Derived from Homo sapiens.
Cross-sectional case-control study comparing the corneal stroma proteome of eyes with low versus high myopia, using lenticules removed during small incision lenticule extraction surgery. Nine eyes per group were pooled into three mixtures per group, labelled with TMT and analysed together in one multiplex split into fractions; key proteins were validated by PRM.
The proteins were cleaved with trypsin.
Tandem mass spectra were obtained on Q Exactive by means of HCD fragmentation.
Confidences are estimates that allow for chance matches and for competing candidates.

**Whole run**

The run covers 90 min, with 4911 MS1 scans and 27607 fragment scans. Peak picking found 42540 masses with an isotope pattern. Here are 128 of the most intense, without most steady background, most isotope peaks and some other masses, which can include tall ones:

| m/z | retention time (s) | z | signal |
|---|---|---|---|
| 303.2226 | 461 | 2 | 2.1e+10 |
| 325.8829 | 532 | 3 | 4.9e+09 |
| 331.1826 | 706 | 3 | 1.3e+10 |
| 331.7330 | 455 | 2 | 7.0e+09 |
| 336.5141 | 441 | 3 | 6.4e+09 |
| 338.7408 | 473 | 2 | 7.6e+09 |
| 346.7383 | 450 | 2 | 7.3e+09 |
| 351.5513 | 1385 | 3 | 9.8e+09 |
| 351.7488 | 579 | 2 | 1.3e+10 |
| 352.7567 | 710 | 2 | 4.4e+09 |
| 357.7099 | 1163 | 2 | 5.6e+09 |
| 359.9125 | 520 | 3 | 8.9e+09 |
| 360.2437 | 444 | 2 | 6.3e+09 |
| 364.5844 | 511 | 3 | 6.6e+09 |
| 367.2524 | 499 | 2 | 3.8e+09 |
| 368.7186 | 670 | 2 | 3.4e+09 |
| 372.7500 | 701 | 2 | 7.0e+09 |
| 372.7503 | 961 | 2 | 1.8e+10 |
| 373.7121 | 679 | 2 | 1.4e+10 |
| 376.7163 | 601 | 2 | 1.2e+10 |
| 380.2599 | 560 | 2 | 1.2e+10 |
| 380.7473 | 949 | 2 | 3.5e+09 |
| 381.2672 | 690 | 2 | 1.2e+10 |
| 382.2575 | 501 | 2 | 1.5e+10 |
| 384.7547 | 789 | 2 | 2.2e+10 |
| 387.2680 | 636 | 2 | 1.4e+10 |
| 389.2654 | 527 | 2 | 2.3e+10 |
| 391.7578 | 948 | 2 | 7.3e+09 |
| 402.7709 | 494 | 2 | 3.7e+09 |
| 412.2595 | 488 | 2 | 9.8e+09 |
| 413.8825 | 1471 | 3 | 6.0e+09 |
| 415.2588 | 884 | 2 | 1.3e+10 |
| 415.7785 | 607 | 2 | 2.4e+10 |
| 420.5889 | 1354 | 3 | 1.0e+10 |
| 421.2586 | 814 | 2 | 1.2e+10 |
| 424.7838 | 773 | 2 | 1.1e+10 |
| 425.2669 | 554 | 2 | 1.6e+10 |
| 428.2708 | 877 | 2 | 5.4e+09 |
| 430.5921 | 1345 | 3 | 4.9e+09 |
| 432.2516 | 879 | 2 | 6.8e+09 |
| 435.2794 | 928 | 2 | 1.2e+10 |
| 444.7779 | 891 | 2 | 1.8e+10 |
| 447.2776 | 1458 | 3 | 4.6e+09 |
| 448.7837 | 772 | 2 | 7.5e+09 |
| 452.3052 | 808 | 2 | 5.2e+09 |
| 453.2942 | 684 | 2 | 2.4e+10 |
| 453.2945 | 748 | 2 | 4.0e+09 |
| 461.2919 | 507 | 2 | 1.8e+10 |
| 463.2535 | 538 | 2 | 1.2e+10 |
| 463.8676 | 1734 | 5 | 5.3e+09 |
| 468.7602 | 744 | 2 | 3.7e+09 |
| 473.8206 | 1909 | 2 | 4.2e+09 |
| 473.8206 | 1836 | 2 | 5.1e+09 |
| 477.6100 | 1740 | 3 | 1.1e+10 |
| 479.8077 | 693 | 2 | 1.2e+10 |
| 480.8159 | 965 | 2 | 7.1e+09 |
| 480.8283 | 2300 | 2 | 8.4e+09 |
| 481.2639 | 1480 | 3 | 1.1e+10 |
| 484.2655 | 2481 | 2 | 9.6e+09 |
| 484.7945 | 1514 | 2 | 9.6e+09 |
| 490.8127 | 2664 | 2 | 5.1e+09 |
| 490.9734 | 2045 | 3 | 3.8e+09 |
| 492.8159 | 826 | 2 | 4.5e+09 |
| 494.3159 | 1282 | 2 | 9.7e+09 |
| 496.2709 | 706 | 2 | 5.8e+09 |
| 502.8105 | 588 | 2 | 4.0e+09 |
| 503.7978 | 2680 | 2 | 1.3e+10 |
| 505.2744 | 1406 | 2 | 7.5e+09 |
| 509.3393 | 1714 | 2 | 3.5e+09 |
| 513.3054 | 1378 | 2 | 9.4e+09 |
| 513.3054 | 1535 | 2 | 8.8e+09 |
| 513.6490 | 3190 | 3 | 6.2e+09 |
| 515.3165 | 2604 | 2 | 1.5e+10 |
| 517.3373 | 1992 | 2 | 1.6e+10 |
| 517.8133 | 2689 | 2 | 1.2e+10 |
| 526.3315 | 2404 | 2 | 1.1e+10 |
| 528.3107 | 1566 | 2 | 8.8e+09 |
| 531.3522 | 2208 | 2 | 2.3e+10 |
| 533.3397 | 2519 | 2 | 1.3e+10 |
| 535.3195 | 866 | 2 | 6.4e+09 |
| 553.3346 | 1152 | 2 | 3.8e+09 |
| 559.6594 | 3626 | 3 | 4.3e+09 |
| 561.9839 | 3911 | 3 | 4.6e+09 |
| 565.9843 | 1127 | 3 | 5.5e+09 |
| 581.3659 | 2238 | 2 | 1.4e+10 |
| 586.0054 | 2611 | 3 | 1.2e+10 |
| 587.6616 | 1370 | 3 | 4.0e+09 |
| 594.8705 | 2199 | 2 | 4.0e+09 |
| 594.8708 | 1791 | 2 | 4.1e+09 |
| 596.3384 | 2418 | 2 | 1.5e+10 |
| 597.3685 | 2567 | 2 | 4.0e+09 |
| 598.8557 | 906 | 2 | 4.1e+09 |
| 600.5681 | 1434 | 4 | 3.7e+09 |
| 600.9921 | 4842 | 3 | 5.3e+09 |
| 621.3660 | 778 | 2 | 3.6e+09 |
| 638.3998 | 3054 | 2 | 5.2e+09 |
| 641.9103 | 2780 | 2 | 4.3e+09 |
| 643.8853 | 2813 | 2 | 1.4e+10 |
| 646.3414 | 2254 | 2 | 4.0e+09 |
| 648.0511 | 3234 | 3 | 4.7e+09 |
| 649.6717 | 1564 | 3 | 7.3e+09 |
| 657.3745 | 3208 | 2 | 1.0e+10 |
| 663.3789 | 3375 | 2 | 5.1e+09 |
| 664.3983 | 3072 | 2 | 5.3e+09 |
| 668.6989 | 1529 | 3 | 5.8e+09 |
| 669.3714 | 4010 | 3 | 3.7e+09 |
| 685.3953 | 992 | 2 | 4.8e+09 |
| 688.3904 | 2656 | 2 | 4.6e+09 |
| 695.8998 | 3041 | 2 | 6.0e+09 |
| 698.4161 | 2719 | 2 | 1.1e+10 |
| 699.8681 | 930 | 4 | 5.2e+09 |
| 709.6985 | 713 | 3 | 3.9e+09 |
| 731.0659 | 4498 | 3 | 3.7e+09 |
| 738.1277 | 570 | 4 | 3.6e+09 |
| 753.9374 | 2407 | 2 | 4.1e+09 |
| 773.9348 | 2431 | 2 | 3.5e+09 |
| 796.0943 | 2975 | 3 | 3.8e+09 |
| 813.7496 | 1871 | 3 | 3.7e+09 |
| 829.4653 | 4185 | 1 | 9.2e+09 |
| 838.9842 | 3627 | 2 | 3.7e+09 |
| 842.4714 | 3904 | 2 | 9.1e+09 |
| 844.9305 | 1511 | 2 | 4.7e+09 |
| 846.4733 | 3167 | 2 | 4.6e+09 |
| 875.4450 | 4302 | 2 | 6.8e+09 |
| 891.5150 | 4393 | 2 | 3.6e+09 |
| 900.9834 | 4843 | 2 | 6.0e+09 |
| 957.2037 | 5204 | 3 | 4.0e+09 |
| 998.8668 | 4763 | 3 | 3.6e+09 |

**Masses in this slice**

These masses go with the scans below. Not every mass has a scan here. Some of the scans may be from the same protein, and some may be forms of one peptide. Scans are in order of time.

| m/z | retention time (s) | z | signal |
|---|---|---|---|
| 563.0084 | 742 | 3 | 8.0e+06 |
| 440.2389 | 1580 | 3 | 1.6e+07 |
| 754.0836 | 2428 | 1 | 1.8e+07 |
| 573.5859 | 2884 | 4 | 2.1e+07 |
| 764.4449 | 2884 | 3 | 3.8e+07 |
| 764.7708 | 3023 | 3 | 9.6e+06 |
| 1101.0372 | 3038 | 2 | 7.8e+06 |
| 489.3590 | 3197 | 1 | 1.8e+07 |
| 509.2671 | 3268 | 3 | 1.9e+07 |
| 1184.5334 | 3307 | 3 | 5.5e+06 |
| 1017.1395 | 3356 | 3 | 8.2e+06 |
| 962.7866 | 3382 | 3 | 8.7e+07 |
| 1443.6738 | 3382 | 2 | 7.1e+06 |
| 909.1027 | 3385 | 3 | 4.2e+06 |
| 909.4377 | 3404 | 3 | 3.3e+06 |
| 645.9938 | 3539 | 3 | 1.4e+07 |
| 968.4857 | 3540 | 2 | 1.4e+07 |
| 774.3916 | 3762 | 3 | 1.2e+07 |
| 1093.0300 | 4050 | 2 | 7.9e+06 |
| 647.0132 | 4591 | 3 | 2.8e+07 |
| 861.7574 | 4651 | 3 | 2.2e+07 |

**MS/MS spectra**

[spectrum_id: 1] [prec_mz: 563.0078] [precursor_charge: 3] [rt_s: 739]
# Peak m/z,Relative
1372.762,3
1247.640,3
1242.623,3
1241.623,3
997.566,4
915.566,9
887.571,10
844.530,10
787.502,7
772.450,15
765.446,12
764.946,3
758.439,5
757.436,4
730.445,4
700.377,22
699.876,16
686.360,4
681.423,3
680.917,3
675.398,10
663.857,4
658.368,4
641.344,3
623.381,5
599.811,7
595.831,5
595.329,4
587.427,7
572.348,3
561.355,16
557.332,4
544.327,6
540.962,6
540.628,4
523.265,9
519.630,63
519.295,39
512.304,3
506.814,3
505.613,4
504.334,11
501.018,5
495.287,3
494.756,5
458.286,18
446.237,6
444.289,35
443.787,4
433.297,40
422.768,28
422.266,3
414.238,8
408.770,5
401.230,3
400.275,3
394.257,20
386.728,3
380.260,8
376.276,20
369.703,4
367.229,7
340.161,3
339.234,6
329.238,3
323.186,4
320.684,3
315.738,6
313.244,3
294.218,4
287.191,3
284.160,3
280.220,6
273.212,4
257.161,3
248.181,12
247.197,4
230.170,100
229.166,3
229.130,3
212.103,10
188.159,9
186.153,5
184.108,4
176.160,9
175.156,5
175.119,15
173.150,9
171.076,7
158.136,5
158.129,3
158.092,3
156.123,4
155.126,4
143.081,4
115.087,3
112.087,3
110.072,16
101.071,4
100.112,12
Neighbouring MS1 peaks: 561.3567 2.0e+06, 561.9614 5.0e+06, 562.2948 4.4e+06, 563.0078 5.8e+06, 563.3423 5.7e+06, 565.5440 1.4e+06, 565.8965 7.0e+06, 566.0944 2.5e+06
What it could be: no peptide assigned

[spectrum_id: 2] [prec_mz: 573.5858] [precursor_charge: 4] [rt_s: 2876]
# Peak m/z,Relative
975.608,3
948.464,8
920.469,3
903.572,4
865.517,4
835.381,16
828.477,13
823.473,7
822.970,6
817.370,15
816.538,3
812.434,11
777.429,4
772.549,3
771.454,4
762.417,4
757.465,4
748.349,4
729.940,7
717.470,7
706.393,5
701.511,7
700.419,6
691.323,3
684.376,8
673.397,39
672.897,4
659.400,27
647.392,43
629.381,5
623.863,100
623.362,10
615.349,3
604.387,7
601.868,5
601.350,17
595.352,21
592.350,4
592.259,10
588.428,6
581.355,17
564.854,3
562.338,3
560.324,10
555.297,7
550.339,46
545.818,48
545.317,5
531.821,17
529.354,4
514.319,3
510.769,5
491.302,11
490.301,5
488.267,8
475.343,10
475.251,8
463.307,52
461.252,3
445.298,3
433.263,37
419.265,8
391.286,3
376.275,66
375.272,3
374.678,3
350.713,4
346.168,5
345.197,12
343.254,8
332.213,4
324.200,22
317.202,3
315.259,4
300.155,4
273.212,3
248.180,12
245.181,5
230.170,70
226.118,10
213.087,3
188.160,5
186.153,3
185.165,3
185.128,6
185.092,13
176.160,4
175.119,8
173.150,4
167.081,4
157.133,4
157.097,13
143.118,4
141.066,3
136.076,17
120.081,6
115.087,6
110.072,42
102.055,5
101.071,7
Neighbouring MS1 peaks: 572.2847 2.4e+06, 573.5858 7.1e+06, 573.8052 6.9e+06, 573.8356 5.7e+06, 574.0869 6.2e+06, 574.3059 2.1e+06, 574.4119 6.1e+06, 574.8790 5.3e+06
What it could be:
- [+229.1629]-DYK[+229.1629]PQVGVIADPSSK[+229.1629] - 99%
Interpreted peaks:
y(1): 376.275
y(2): 463.307
y(3): 550.339
y(4): 647.392
y(4)++: 324.200
y(5): 762.417
y(10)++: 601.350
b(1): 345.197
b(3): 865.517
b(3)++: 433.263
b(5)++: 545.818
b(6)++: 595.352
b(7)++: 623.863
b(8)++: 673.397
b(9)++: 729.940
b(11)++: 822.970
y(2)-H2O: 445.298
y(4)-H2O: 629.381
y(10)-H2O++: 592.350
b(7)-NH3++: 615.349
a(1): 317.202
int VG: 157.097
int IA-CO: 157.133
int PS-H2O: 167.081
int PS: 185.092
int IA: 185.128
int DP: 213.087
int PQ: 226.118
int IAD: 300.155
imm. Q: 101.071
imm. Y: 136.076
tag ion: 230.170
b(11)++ isotope: 823.473

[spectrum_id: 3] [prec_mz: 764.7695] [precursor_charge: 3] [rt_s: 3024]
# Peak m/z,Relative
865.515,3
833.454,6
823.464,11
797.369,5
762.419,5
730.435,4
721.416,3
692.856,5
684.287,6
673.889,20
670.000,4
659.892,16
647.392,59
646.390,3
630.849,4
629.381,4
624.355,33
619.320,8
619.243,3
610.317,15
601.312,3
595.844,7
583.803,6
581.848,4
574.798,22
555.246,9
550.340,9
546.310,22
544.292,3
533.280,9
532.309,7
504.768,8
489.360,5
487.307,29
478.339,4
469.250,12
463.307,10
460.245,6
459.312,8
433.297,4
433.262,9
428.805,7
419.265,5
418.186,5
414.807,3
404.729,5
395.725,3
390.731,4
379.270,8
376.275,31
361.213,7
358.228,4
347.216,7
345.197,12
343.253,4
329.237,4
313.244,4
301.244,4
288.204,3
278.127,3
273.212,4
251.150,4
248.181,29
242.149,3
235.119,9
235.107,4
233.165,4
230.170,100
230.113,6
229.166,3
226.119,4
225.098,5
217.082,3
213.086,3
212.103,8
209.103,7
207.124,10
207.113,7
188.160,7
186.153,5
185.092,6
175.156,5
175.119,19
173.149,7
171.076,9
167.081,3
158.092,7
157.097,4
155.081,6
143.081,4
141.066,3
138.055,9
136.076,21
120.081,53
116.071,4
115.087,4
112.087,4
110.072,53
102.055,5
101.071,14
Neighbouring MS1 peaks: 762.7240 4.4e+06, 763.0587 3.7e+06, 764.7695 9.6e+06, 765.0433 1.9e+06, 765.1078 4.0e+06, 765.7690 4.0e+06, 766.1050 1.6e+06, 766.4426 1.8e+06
Compared with scan 2, this peptide measures about 0.97 Da heavier. Recurring here: that scan's b(1), b(3), b(3)++, y(1), y(2), y(3), y(4) and y(5). Moved by the same mass, divided by the ion's charge: that scan's b(5)++ to 546.310, b(6)++ to 595.844, b(7)++ to 624.355, b(8)++ to 673.889, b(9)++ to 730.435.
What it could be:
- [+229.1629]-DYK[+229.1629]PQ[+0.9840]VGVIADPSSK[+229.1629] - 95%
Interpreted peaks:
y(1): 376.275
y(2): 463.307
y(3): 550.340
y(4): 647.392
y(5): 762.419
y(6): 833.454
b(1): 345.197
b(3): 865.515
b(3)++: 433.262
b(5)++: 546.310
b(6)++: 595.844
b(7)++: 624.355
b(8)++: 673.889
b(9)++: 730.435
b(11)++: 823.464
y(4)-H2O: 629.381
imm. Y: 136.076
tag ion: 230.170

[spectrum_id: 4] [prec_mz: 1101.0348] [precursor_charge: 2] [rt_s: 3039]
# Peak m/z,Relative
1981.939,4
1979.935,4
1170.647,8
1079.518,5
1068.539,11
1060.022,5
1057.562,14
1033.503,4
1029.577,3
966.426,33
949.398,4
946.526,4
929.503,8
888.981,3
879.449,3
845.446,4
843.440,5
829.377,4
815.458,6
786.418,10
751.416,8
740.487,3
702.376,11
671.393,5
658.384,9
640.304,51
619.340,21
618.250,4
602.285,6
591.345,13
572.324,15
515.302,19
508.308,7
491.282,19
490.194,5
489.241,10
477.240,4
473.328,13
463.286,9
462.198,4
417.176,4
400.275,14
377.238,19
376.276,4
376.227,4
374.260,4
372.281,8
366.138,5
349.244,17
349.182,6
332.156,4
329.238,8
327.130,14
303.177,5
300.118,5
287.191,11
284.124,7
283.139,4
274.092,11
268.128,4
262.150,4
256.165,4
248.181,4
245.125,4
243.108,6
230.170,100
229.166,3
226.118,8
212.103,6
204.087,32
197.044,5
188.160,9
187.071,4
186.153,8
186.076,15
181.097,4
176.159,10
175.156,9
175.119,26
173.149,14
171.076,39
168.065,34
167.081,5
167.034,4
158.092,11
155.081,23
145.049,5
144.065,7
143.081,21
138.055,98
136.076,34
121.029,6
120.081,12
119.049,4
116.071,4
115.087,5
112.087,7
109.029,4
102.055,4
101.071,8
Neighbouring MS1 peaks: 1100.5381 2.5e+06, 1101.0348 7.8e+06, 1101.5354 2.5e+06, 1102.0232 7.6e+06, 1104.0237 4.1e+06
What it could be:
- [+229.1629]-FNQM[+15.9949]LNQIPNDYQSSR via the M+1 peak - 95%
Interpreted peaks:
y(1): 175.119
y(2): 262.150
y(3): 349.182
y(4): 477.240
y(5): 640.304
y(8): 966.426
y(9): 1079.518
b(1): 377.238
b(2): 491.282
b(3): 619.340
y(1)-NH3: 158.092
y(2)-NH3: 245.125
y(3)-NH3: 332.156
y(8)-NH3: 949.398
b(4)-CH4SO: 702.376
b(5)-CH4SO: 815.458
b(6)-CH4SO: 929.503
b(7)-CH4SO: 1057.562
b(8)-CH4SO: 1170.647
a(1): 349.244
a(2): 463.286
a(3): 591.345
precursor-CH4SO++: 1068.539
int PND: 327.130
int PNDY: 490.194
int PNDYQ: 618.250
imm. Q: 101.071
imm. R-NH3: 112.087
imm. F: 120.081
imm. Y: 136.076
tag ion: 230.170

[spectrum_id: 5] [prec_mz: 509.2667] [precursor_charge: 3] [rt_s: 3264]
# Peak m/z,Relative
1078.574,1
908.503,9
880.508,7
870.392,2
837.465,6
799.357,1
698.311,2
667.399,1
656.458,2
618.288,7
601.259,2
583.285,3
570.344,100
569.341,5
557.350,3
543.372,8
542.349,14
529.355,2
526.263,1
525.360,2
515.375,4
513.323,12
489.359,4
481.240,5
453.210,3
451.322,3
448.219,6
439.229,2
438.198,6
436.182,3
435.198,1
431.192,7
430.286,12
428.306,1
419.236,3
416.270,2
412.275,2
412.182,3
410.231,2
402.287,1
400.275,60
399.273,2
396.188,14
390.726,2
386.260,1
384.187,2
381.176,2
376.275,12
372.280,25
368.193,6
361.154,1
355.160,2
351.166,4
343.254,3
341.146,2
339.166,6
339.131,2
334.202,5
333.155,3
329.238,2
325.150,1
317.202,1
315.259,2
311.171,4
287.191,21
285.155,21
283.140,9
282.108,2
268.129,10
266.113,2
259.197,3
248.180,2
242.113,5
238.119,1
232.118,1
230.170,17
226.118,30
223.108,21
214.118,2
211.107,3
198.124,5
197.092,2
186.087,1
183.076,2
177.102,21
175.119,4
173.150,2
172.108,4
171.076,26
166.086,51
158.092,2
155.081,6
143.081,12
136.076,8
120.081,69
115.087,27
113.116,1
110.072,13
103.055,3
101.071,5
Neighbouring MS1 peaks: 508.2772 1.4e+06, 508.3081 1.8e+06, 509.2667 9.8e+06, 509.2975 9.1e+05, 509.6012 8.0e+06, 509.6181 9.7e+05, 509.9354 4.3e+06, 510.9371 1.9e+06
What it could be:
- [+229.1629]-GLP[+15.9949]GPP[+15.9949]GP[+15.9949]QGESR - 55%
- another sequence or form - 45%
Interpreted peaks:
y(1): 175.119
y(4): 448.219
b(1): 287.191
b(2): 400.275
b(3): 513.323
b(4): 570.344
b(5): 667.399
b(7): 837.465
b(9): 1078.574
y(1)-NH3: 158.092
y(4)-NH3: 431.192
a(1): 259.197
a(2): 372.280
a(4): 542.349
int P[+15.9949]GP: 268.129
int GPP[+15.9949]G: 325.150
int P[+15.9949]GPP[+15.9949]: 381.176
int P[+15.9949]GP[+15.9949]Q: 412.182
int P[+15.9949]GPP[+15.9949]G: 438.198
imm. Q: 101.071
tag ion: 230.170

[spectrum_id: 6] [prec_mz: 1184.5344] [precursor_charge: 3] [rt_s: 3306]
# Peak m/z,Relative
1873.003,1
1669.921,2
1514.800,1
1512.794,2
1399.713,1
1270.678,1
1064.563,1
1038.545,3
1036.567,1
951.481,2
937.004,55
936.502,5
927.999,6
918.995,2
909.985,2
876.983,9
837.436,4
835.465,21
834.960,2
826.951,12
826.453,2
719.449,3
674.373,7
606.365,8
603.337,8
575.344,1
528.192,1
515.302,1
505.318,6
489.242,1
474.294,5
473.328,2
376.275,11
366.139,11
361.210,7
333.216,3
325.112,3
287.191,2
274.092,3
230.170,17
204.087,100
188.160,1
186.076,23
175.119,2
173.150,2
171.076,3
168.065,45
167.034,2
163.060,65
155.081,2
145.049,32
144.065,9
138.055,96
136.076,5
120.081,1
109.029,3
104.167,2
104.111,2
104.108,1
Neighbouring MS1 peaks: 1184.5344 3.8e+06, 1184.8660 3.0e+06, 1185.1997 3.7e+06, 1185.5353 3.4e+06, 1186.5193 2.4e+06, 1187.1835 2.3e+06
What it could be:
- [+229.1629]-MLEAYNLTEK[+229.1629] with an N-glycan of about 1882 Da, composition not settled - 90%
Interpreted peaks:
y(1): 376.275
y(2): 505.318
y(3): 606.365
y(4): 719.449
b(1): 361.210
b(2): 474.294
b(3): 603.337
b(4): 674.373
b(5): 837.436
b(6): 951.481
b(7): 1064.563
a(1): 333.216
a(3): 575.344
a(7): 1036.567
oxonium HexNAc fragment: 138.055
oxonium HexNAc fragment: 144.065
oxonium HexNAc-2H2O: 168.065
oxonium HexNAc-H2O: 186.076
oxonium HexNAc: 204.087
oxonium NeuAc-H2O: 274.092
oxonium HexHexNAc: 366.139
oxonium Hex2HexNAc: 528.192
Y0++: 835.465
Y1++: 937.004
Y2++: 1038.545
Y0: 1669.921
Y1: 1873.003
imm. Y: 136.076
tag ion: 230.170

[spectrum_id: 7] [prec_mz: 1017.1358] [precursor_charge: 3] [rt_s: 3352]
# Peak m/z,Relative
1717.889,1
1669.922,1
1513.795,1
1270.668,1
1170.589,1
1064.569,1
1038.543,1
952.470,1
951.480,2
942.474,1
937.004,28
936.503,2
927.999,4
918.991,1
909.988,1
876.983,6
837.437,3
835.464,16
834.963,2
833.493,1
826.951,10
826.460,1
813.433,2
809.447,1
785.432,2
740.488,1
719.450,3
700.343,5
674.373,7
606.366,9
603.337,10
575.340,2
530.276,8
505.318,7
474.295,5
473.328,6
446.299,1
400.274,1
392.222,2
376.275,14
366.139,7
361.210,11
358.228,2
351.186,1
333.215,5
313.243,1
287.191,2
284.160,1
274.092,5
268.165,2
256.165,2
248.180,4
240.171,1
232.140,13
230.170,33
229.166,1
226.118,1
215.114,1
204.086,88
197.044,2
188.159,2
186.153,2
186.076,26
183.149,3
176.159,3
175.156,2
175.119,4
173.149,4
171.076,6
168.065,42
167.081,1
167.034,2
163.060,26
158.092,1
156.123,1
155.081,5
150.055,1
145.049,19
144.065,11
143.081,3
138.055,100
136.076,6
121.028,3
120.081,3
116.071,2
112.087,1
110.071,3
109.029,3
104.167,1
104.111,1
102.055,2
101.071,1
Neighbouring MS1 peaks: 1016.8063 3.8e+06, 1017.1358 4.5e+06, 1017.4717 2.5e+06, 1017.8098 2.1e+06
What it could be:
- [+229.1629]-MLEAYN[+1378.4757]LTEK[+229.1629] via the M+1 peak - 90%
Interpreted peaks:
y(1): 376.275
y(2): 505.318
y(3): 606.366
y(4): 719.450
y(5): 833.493
b(1): 361.210
b(2): 474.295
b(3): 603.337
b(4): 674.373
b(5): 837.437
b(6): 951.480
b(7): 1064.569
a(1): 333.215
a(2): 446.299
a(3): 575.340
a(5): 809.447
oxonium HexNAc fragment: 138.055
oxonium HexNAc fragment: 144.065
oxonium HexNAc-2H2O: 168.065
oxonium HexNAc-H2O: 186.076
oxonium HexNAc: 204.086
oxonium HexHexNAc: 366.139
Y0++: 835.464
Y1++: 937.004
Y2++: 1038.543
Y0: 1669.922
imm. E: 102.055
imm. Y: 136.076
tag ion: 230.170

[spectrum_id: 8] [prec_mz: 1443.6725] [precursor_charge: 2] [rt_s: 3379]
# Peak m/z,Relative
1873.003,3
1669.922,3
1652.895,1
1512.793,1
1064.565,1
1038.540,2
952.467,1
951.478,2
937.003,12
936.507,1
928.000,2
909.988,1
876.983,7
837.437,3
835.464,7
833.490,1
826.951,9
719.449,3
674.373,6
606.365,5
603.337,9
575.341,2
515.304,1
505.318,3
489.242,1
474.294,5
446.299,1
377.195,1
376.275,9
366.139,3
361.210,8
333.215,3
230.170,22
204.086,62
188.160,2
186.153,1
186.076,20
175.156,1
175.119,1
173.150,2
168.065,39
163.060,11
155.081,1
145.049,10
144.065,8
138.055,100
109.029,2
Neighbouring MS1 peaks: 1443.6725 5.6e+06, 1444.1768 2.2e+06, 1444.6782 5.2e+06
What it could be:
- [+229.1629]-MLEAYN[+1216.4229]LTEK[+229.1629] - 90%
Interpreted peaks:
y(1): 376.275
y(2): 505.318
y(3): 606.365
y(4): 719.449
y(5): 833.490
b(1): 361.210
b(2): 474.294
b(3): 603.337
b(4): 674.373
b(5): 837.437
b(6): 951.478
b(7): 1064.565
a(1): 333.215
a(2): 446.299
a(3): 575.341
oxonium HexNAc fragment: 138.055
oxonium HexNAc fragment: 144.065
oxonium HexNAc-2H2O: 168.065
oxonium HexNAc-H2O: 186.076
oxonium HexNAc: 204.086
oxonium HexHexNAc: 366.139
Y0++: 835.464
Y1++: 937.003
Y2++: 1038.540
Y0: 1669.922
Y1: 1873.003
tag ion: 230.170

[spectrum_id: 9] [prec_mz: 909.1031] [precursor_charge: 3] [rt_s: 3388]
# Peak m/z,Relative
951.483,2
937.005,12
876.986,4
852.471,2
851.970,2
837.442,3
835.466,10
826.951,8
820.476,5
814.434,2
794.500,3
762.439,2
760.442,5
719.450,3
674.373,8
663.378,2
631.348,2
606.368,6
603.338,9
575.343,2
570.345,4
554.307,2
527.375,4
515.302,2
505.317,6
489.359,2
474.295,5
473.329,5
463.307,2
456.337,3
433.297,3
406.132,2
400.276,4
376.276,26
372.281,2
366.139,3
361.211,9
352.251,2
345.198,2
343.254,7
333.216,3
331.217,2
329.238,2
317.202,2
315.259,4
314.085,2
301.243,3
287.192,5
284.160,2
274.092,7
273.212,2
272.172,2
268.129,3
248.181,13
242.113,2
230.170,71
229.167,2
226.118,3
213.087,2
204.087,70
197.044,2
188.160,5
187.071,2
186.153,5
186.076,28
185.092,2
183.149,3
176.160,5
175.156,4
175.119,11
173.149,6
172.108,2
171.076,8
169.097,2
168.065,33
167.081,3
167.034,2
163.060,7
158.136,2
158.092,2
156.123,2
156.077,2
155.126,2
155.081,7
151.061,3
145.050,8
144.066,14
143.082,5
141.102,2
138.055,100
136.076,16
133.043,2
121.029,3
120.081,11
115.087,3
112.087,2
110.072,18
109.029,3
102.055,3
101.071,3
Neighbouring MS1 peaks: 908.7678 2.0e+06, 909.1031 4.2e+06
What it could be:
- [+229.1629]-MLEAYN[+1054.3700]LTEK[+229.1629] via the M+1 peak - 90%
Interpreted peaks:
y(1): 376.276
y(2): 505.317
y(3): 606.368
y(4): 719.450
b(1): 361.211
b(2): 474.295
b(3): 603.338
b(4): 674.373
b(5): 837.442
b(6): 951.483
a(1): 333.216
a(3): 575.343
oxonium HexNAc fragment: 138.055
oxonium HexNAc fragment: 144.066
oxonium HexNAc-2H2O: 168.065
oxonium HexNAc-H2O: 186.076
oxonium HexNAc: 204.087
oxonium HexHexNAc: 366.139
Y0++: 835.466
Y1++: 937.005
imm. E: 102.055
imm. Y: 136.076
tag ion: 230.170

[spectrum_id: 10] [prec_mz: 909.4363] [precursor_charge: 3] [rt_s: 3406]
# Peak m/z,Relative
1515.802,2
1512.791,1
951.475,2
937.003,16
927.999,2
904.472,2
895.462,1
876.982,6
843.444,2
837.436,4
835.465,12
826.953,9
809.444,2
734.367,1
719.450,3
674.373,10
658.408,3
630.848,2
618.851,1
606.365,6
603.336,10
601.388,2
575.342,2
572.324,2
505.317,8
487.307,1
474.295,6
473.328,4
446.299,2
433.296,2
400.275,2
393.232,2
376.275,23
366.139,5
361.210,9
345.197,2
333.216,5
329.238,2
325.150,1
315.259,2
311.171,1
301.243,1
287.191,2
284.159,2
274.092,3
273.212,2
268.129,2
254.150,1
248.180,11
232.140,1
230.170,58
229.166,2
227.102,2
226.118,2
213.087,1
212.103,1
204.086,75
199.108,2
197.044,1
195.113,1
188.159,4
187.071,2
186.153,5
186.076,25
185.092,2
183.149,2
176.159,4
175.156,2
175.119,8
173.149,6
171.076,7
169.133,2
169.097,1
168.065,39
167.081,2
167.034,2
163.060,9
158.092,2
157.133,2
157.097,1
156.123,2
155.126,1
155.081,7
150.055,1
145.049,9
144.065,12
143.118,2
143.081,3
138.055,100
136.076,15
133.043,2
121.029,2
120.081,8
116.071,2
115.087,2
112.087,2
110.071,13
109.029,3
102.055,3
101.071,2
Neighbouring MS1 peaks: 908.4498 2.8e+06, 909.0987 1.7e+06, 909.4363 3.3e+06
What it could be:
- [+229.1629]-MLEAYN[+1054.3700]LTEK[+229.1629] via the M+2 peak - 90%
Interpreted peaks:
y(1): 376.275
y(2): 505.317
y(3): 606.365
y(4): 719.450
b(1): 361.210
b(2): 474.295
b(3): 603.336
b(4): 674.373
b(5): 837.436
b(6): 951.475
y(2)-H2O: 487.307
a(1): 333.216
a(2): 446.299
a(3): 575.342
a(5): 809.444
oxonium HexNAc fragment: 138.055
oxonium HexNAc fragment: 144.065
oxonium HexNAc-2H2O: 168.065
oxonium HexNAc-H2O: 186.076
oxonium HexNAc: 204.086
oxonium HexHexNAc: 366.139
Y0++: 835.465
Y1++: 937.003
imm. E: 102.055
imm. Y: 136.076
tag ion: 230.170

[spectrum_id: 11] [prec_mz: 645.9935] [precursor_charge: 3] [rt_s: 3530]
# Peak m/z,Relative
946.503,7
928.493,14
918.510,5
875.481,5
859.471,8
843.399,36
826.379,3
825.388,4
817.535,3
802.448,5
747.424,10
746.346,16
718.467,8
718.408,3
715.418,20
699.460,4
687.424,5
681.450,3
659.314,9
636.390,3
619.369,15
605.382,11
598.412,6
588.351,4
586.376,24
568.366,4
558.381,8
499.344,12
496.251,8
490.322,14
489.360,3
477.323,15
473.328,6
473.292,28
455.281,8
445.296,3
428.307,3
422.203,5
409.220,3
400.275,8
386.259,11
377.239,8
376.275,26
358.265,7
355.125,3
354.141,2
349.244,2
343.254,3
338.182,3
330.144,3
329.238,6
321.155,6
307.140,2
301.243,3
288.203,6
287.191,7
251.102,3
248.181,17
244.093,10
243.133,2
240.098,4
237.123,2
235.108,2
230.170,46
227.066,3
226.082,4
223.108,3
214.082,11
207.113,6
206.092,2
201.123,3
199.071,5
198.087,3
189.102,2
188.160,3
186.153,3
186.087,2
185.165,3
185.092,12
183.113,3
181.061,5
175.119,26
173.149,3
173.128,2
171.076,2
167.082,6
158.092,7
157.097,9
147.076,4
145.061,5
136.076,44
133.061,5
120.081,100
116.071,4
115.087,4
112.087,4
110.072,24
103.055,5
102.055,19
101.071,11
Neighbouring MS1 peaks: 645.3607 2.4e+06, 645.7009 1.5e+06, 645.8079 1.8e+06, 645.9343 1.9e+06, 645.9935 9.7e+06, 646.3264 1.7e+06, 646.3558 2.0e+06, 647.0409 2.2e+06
What it could be:
- [+229.1629]-GVSLESGSFPSYSAYR - 99%
Interpreted peaks:
y(1): 175.119
y(2): 338.182
y(3): 409.220
y(4): 496.251
y(5): 659.314
y(6): 746.346
y(7): 843.399
y(7)++: 422.203
y(15)++: 825.388
b(1): 287.191
b(2): 386.259
b(3): 473.292
b(4): 586.376
b(5): 715.418
b(6): 802.448
b(7): 859.471
b(8): 946.503
y(1)-NH3: 158.092
y(2)-NH3: 321.155
y(7)-NH3: 826.379
b(3)-H2O: 455.281
b(4)-H2O: 568.366
b(8)-H2O: 928.493
a(2): 358.265
a(3): 445.296
a(4): 558.381
a(5): 687.424
a(8): 918.510
int SG: 145.061
int PS-CO: 157.097
int PS-H2O: 167.082
int SL-CO: 173.128
int SL-H2O: 183.113
int PS: 185.092
int SL: 201.123
int SF-CO: 207.113
int SY-CO: 223.108
int SF: 235.108
int LE: 243.133
int SY: 251.102
imm. E: 102.055
imm. R-NH3: 112.087
imm. F: 120.081
imm. Y: 136.076
tag ion: 230.170

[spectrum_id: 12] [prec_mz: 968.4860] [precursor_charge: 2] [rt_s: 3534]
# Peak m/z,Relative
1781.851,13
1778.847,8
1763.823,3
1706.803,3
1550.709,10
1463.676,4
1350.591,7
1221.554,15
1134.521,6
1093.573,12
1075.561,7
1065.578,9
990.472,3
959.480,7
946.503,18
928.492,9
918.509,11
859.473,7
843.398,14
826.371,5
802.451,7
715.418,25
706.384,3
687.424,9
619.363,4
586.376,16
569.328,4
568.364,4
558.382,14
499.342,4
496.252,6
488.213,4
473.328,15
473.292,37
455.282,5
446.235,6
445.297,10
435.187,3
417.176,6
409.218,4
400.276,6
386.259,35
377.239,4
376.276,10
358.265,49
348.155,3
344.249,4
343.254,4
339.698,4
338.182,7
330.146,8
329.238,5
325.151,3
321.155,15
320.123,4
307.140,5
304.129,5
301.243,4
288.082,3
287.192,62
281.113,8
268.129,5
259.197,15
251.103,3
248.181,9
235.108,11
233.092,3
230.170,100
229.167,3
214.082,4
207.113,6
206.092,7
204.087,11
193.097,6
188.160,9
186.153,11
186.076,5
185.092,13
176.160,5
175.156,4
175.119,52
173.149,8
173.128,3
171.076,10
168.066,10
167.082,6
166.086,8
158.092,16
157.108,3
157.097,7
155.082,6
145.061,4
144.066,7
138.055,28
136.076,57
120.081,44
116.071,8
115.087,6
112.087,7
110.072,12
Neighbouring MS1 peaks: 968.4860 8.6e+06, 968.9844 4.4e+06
The same neutral mass as scan 11, at another charge and at about the same time. Shared peaks include that scan's b(6), b(7), b(8), y(1), y(2), y(3), y(4) and y(7).
What it could be:
- [+229.1629]-GVSLESGSFPSYSAYR - 99%
Interpreted peaks:
y(1): 175.119
y(2): 338.182
y(3): 409.218
y(4): 496.252
y(7): 843.398
y(8): 990.472
y(10): 1134.521
y(11): 1221.554
y(12): 1350.591
y(13): 1463.676
y(14): 1550.709
b(1): 287.192
b(2): 386.259
b(3): 473.292
b(4): 586.376
b(5): 715.418
b(6): 802.451
b(7): 859.473
b(8): 946.503
b(9): 1093.573
y(1)-H2O: 157.108
y(1)-NH3: 158.092
y(2)-NH3: 321.155
y(7)-NH3: 826.371
b(3)-H2O: 455.282
b(4)-H2O: 568.364
b(8)-H2O: 928.492
b(9)-H2O: 1075.561
a(1): 259.197
a(2): 358.265
a(3): 445.297
a(4): 558.382
a(5): 687.424
a(8): 918.509
a(9): 1065.578
precursor-H2O++: 959.480
int SG: 145.061
int PS-CO: 157.097
int PS-H2O: 167.082
int PS: 185.092
int SF-CO: 207.113
int SY-H2O: 233.092
int SF: 235.108
int SY: 251.103
int PSY-H2O: 330.146
int PSY: 348.155
int PSYS: 435.187
imm. R-NH3: 112.087
imm. F: 120.081
imm. Y: 136.076
tag ion: 230.170

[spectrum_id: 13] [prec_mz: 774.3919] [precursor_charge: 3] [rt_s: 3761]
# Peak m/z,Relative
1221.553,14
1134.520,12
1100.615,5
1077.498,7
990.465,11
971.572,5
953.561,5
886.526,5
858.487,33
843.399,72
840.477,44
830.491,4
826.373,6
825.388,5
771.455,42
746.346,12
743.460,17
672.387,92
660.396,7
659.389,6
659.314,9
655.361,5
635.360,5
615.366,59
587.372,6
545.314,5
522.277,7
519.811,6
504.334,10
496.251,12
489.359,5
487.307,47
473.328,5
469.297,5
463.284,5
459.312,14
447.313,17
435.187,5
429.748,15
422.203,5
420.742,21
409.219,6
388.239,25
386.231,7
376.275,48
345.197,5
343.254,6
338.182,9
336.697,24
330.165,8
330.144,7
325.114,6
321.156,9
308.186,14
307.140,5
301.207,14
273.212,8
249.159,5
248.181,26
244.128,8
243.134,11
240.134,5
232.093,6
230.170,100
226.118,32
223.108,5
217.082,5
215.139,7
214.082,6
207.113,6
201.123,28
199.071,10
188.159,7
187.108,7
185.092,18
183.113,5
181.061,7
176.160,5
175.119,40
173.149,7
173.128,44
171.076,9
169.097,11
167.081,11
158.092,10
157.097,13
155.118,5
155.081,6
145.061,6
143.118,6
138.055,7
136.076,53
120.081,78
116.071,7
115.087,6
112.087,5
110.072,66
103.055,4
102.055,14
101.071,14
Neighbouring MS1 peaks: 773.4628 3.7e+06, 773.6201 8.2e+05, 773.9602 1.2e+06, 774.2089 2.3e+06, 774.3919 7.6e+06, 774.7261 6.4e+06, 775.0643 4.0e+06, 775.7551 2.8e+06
Against scan 11, the neutral mass is about 385.20 Da heavier. Recurring here: scan 11's y(2), y(3), y(4), y(5), y(6), y(7), y(7)++ and y(15)++. Shifted by that mass: that scan's b(1) to 672.387 (b(5) here), b(2) to 771.455 (b(6) here), b(3) to 858.487 (b(7) here), b(4) to 971.572 (b(8) here), b(5) to 1100.615 (b(9) here).
What it could be:
- [+229.1629]-ASVQGVSLESGSFPSYSAYR - 99%
Interpreted peaks:
y(1): 175.119
y(2): 338.182
y(3): 409.219
y(4): 496.251
y(5): 659.314
y(6): 746.346
y(7): 843.399
y(7)++: 422.203
y(8): 990.465
y(9): 1077.498
y(10): 1134.520
y(11): 1221.553
y(15)++: 825.388
b(1): 301.207
b(2): 388.239
b(3): 487.307
b(4): 615.366
b(5): 672.387
b(6): 771.455
b(7): 858.487
b(8): 971.572
b(9): 1100.615
y(1)-NH3: 158.092
y(2)-NH3: 321.156
y(7)-NH3: 826.373
b(3)-H2O: 469.297
b(5)-NH3: 655.361
b(7)-H2O: 840.477
b(8)-H2O: 953.561
a(1): 273.212
a(3): 459.312
a(4): 587.372
a(6): 743.460
a(7): 830.491
int SG: 145.061
int GV: 157.097
int PS-H2O: 167.081
int SV-H2O: 169.097
int SL-CO: 173.128
int SL-H2O: 183.113
int PS: 185.092
int SV: 187.108
int ES-H2O: 199.071
int SL: 201.123
int SGS-H2O: 214.082
int LE-CO: 215.139
int ES: 217.082
int GVS-H2O: 226.118
int SGS: 232.093
int LE: 243.134
int GVS: 244.128
int SLE: 330.165
int PSYS: 435.187
imm. Q: 101.071
imm. E: 102.055
imm. R-NH3: 112.087
imm. F: 120.081
imm. Y: 136.076
tag ion: 230.170

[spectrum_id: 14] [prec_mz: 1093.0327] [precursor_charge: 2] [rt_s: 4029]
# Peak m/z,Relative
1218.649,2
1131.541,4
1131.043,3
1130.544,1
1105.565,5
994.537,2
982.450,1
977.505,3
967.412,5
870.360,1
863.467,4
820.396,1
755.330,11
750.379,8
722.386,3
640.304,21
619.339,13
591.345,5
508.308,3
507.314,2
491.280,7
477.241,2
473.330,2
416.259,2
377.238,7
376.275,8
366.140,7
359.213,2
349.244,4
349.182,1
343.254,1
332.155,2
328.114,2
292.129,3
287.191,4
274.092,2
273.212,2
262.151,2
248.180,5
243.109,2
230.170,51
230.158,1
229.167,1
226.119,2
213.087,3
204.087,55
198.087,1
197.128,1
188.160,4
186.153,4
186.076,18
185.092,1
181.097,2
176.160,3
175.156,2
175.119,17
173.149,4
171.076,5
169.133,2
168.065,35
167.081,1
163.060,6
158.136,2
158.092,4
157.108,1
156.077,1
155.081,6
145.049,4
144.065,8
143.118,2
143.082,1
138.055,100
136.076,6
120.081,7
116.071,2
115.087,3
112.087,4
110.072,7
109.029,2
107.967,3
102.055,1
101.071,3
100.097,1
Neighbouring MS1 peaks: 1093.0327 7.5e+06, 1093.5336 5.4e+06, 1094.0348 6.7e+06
What it could be:
- [+229.1629]-FNQMLNQIPN[+0.9840]DYQSSR - 99%
Interpreted peaks:
y(1): 175.119
y(2): 262.151
y(3): 349.182
y(4): 477.241
y(5): 640.304
y(6): 755.330
y(7): 870.360
y(8): 967.412
b(1): 377.238
b(2): 491.280
b(3): 619.339
b(4): 750.379
b(5): 863.467
b(6): 977.505
b(7): 1105.565
b(8): 1218.649
y(1)-H2O: 157.108
y(1)-NH3: 158.092
y(3)-NH3: 332.155
a(1): 349.244
a(3): 591.345
a(4): 722.386
int PN[+0.9840]D: 328.114
imm. Q: 101.071
imm. R-NH3: 112.087
imm. F: 120.081
imm. Y: 136.076
tag ion: 230.170

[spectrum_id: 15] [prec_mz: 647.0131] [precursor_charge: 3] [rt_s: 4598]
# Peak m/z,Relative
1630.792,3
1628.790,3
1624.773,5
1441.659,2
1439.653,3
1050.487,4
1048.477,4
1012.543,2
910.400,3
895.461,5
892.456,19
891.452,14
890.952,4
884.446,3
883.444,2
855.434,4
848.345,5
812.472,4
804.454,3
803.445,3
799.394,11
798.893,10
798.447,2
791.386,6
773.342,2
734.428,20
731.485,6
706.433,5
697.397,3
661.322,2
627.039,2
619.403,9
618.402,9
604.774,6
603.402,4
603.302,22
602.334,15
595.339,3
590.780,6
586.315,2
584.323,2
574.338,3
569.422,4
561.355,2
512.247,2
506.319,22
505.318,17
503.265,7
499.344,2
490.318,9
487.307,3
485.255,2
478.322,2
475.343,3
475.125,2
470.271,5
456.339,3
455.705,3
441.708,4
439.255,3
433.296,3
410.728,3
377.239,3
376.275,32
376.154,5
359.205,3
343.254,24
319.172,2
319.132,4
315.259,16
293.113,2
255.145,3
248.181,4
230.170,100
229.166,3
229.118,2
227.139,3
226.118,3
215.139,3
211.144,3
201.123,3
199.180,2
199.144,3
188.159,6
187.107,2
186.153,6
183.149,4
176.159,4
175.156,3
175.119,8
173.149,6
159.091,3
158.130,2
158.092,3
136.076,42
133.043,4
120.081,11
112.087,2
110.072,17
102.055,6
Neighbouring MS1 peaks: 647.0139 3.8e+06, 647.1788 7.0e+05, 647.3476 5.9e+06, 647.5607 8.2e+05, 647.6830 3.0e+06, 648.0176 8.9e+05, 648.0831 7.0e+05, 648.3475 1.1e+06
What it could be:
- [+229.1629]-IYIDC[+57.0215]YEIIEK[+229.1629] with a sodium ion in place of a proton (+21.982 Da); the site is not settled - 90%
Interpreted peaks:
y(1): 376.275
y(2): 505.318
y(3): 618.402
y(4): 731.485
y(7)++: 603.302
y(10)++: 798.893
b(1): 343.254
b(2): 506.319
b(3): 619.403
b(4): 734.428
y(2)-H2O: 487.307
a(1): 315.259
a(2): 478.322
a(4): 706.433
int C[+57.0215]YE[+21.9819]: 475.125
imm. E: 102.055
imm. C(cam): 133.043
imm. Y: 136.076
tag ion: 230.170
y(10)++ isotope: 799.394

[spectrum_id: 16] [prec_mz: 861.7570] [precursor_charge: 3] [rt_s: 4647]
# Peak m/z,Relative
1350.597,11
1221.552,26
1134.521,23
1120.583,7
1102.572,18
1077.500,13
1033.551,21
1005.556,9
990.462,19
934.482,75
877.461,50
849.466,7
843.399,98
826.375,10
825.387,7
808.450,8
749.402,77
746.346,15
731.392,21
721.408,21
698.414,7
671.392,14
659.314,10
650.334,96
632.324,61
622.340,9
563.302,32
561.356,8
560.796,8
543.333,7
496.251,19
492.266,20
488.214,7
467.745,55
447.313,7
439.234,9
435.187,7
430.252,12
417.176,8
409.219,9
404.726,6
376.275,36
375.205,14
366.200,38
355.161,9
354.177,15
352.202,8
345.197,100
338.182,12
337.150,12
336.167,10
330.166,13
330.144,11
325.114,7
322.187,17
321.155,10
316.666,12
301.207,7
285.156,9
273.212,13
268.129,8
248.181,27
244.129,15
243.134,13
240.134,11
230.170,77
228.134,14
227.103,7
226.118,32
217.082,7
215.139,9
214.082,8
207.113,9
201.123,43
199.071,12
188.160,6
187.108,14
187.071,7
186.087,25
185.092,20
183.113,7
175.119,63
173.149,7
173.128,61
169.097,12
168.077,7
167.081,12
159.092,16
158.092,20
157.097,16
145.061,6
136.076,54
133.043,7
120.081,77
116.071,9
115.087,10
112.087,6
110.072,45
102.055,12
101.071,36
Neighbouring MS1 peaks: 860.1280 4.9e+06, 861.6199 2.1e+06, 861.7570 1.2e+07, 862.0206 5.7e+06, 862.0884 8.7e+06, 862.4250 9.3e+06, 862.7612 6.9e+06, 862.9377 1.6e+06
Compared with scan 13, this peptide measures about 262.10 Da heavier. The peaks in common include that scan's y(5), y(6), y(7), y(8), y(9), y(10), y(11) and y(15)++. Moved by the same mass: scan 13's b(1) to 563.302 (b(3) here), b(2) to 650.334 (b(4) here), b(3) to 749.402 (b(5) here), b(4) to 877.461 (b(6) here), b(5) to 934.482 (b(7) here).
What it could be:
- [+229.1629]-N[+0.9840]FASVQGVSLESGSFPSYSAYR - 99%
Interpreted peaks:
y(1): 175.119
y(2): 338.182
y(3): 409.219
y(4): 496.251
y(5): 659.314
y(6): 746.346
y(7): 843.399
y(8): 990.462
y(9): 1077.500
y(10): 1134.521
y(11): 1221.552
y(12): 1350.597
y(15)++: 825.387
b(1): 345.197
b(2): 492.266
b(3): 563.302
b(4): 650.334
b(5): 749.402
b(6): 877.461
b(7): 934.482
b(8): 1033.551
b(9): 1120.583
y(1)-NH3: 158.092
y(2)-NH3: 321.155
y(7)-NH3: 826.375
b(4)-H2O: 632.324
b(5)-H2O: 731.392
b(9)-H2O: 1102.572
a(4): 622.340
a(5): 721.408
a(6): 849.466
a(8): 1005.556
int SG: 145.061
int GV: 157.097
int PS-H2O: 167.081
int SV-H2O: 169.097
int SL-CO: 173.128
int SL-H2O: 183.113
int PS: 185.092
int QG: 186.087
int SV: 187.108
int ES-H2O: 199.071
int SL: 201.123
int LE-CO: 215.139
int ES: 217.082
int GVS-H2O: 226.118
int VQ: 228.134
int LE: 243.134
int GVS: 244.129
int VQG: 285.156
int SLE: 330.166
int PSYS: 435.187
imm. Q: 101.071
imm. E: 102.055
imm. R-NH3: 112.087
imm. F: 120.081
imm. Y: 136.076
tag ion: 230.170

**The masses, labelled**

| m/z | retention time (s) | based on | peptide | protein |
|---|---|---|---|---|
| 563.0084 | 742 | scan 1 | unassigned | - |
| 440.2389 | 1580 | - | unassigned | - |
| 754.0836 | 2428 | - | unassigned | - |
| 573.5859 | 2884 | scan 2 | [+229.1629]-DYK[+229.1629]PQVGVIADPSSK[+229.1629] | COL12A1 |
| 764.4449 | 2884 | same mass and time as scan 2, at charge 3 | [+229.1629]-DYK[+229.1629]PQVGVIADPSSK[+229.1629] | COL12A1 |
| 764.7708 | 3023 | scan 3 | [+229.1629]-DYK[+229.1629]PQ[+0.9840]VGVIADPSSK[+229.1629] | COL12A1 |
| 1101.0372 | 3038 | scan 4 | [+229.1629]-FNQM[+15.9949]LNQIPNDYQSSR via the M+1 peak | COL12A1 |
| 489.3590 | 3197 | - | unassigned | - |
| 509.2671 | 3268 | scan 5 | [+229.1629]-GLP[+15.9949]GPP[+15.9949]GP[+15.9949]QGESR (uncertain) | COL12A1, if the peptide is right |
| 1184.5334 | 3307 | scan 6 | [+229.1629]-MLEAYNLTEK[+229.1629] carrying about 1882 Da of N-glycan of unsettled composition | COL12A1 |
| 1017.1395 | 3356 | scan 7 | [+229.1629]-MLEAYN[+1378.4757]LTEK[+229.1629] via the M+1 peak | COL12A1 |
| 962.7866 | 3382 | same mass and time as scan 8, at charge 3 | [+229.1629]-MLEAYN[+1216.4229]LTEK[+229.1629] | COL12A1 |
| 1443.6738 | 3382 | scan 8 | [+229.1629]-MLEAYN[+1216.4229]LTEK[+229.1629] | COL12A1 |
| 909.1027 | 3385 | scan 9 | [+229.1629]-MLEAYN[+1054.3700]LTEK[+229.1629] via the M+1 peak | COL12A1 |
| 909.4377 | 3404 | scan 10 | [+229.1629]-MLEAYN[+1054.3700]LTEK[+229.1629] via the M+2 peak | COL12A1 |
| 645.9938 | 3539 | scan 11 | [+229.1629]-GVSLESGSFPSYSAYR | COL12A1 |
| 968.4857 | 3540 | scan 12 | [+229.1629]-GVSLESGSFPSYSAYR | COL12A1 |
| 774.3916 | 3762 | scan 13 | [+229.1629]-ASVQGVSLESGSFPSYSAYR | COL12A1 |
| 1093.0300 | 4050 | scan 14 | [+229.1629]-FNQMLNQIPN[+0.9840]DYQSSR | COL12A1 |
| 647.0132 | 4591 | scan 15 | [+229.1629]-IYIDC[+57.0215]YEIIEK[+229.1629] with a sodium ion in place of a proton (+21.982 Da); the site is not settled | COL12A1 |
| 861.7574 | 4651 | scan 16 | [+229.1629]-N[+0.9840]FASVQGVSLESGSFPSYSAYR | COL12A1 |

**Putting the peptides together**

- Scans 2, 3, 4, 6, 7, 8, 9, 10, 11, 12, 13, 14, 15 and 16: 7 peptides of Collagen alpha-1(XII) chain (COL12A1, Q99715). These scans cover residues 2523-2554, 2603-2617, 2662-2672 and 2923-2938 of its 3063 residues. Scan 5 may belong here too.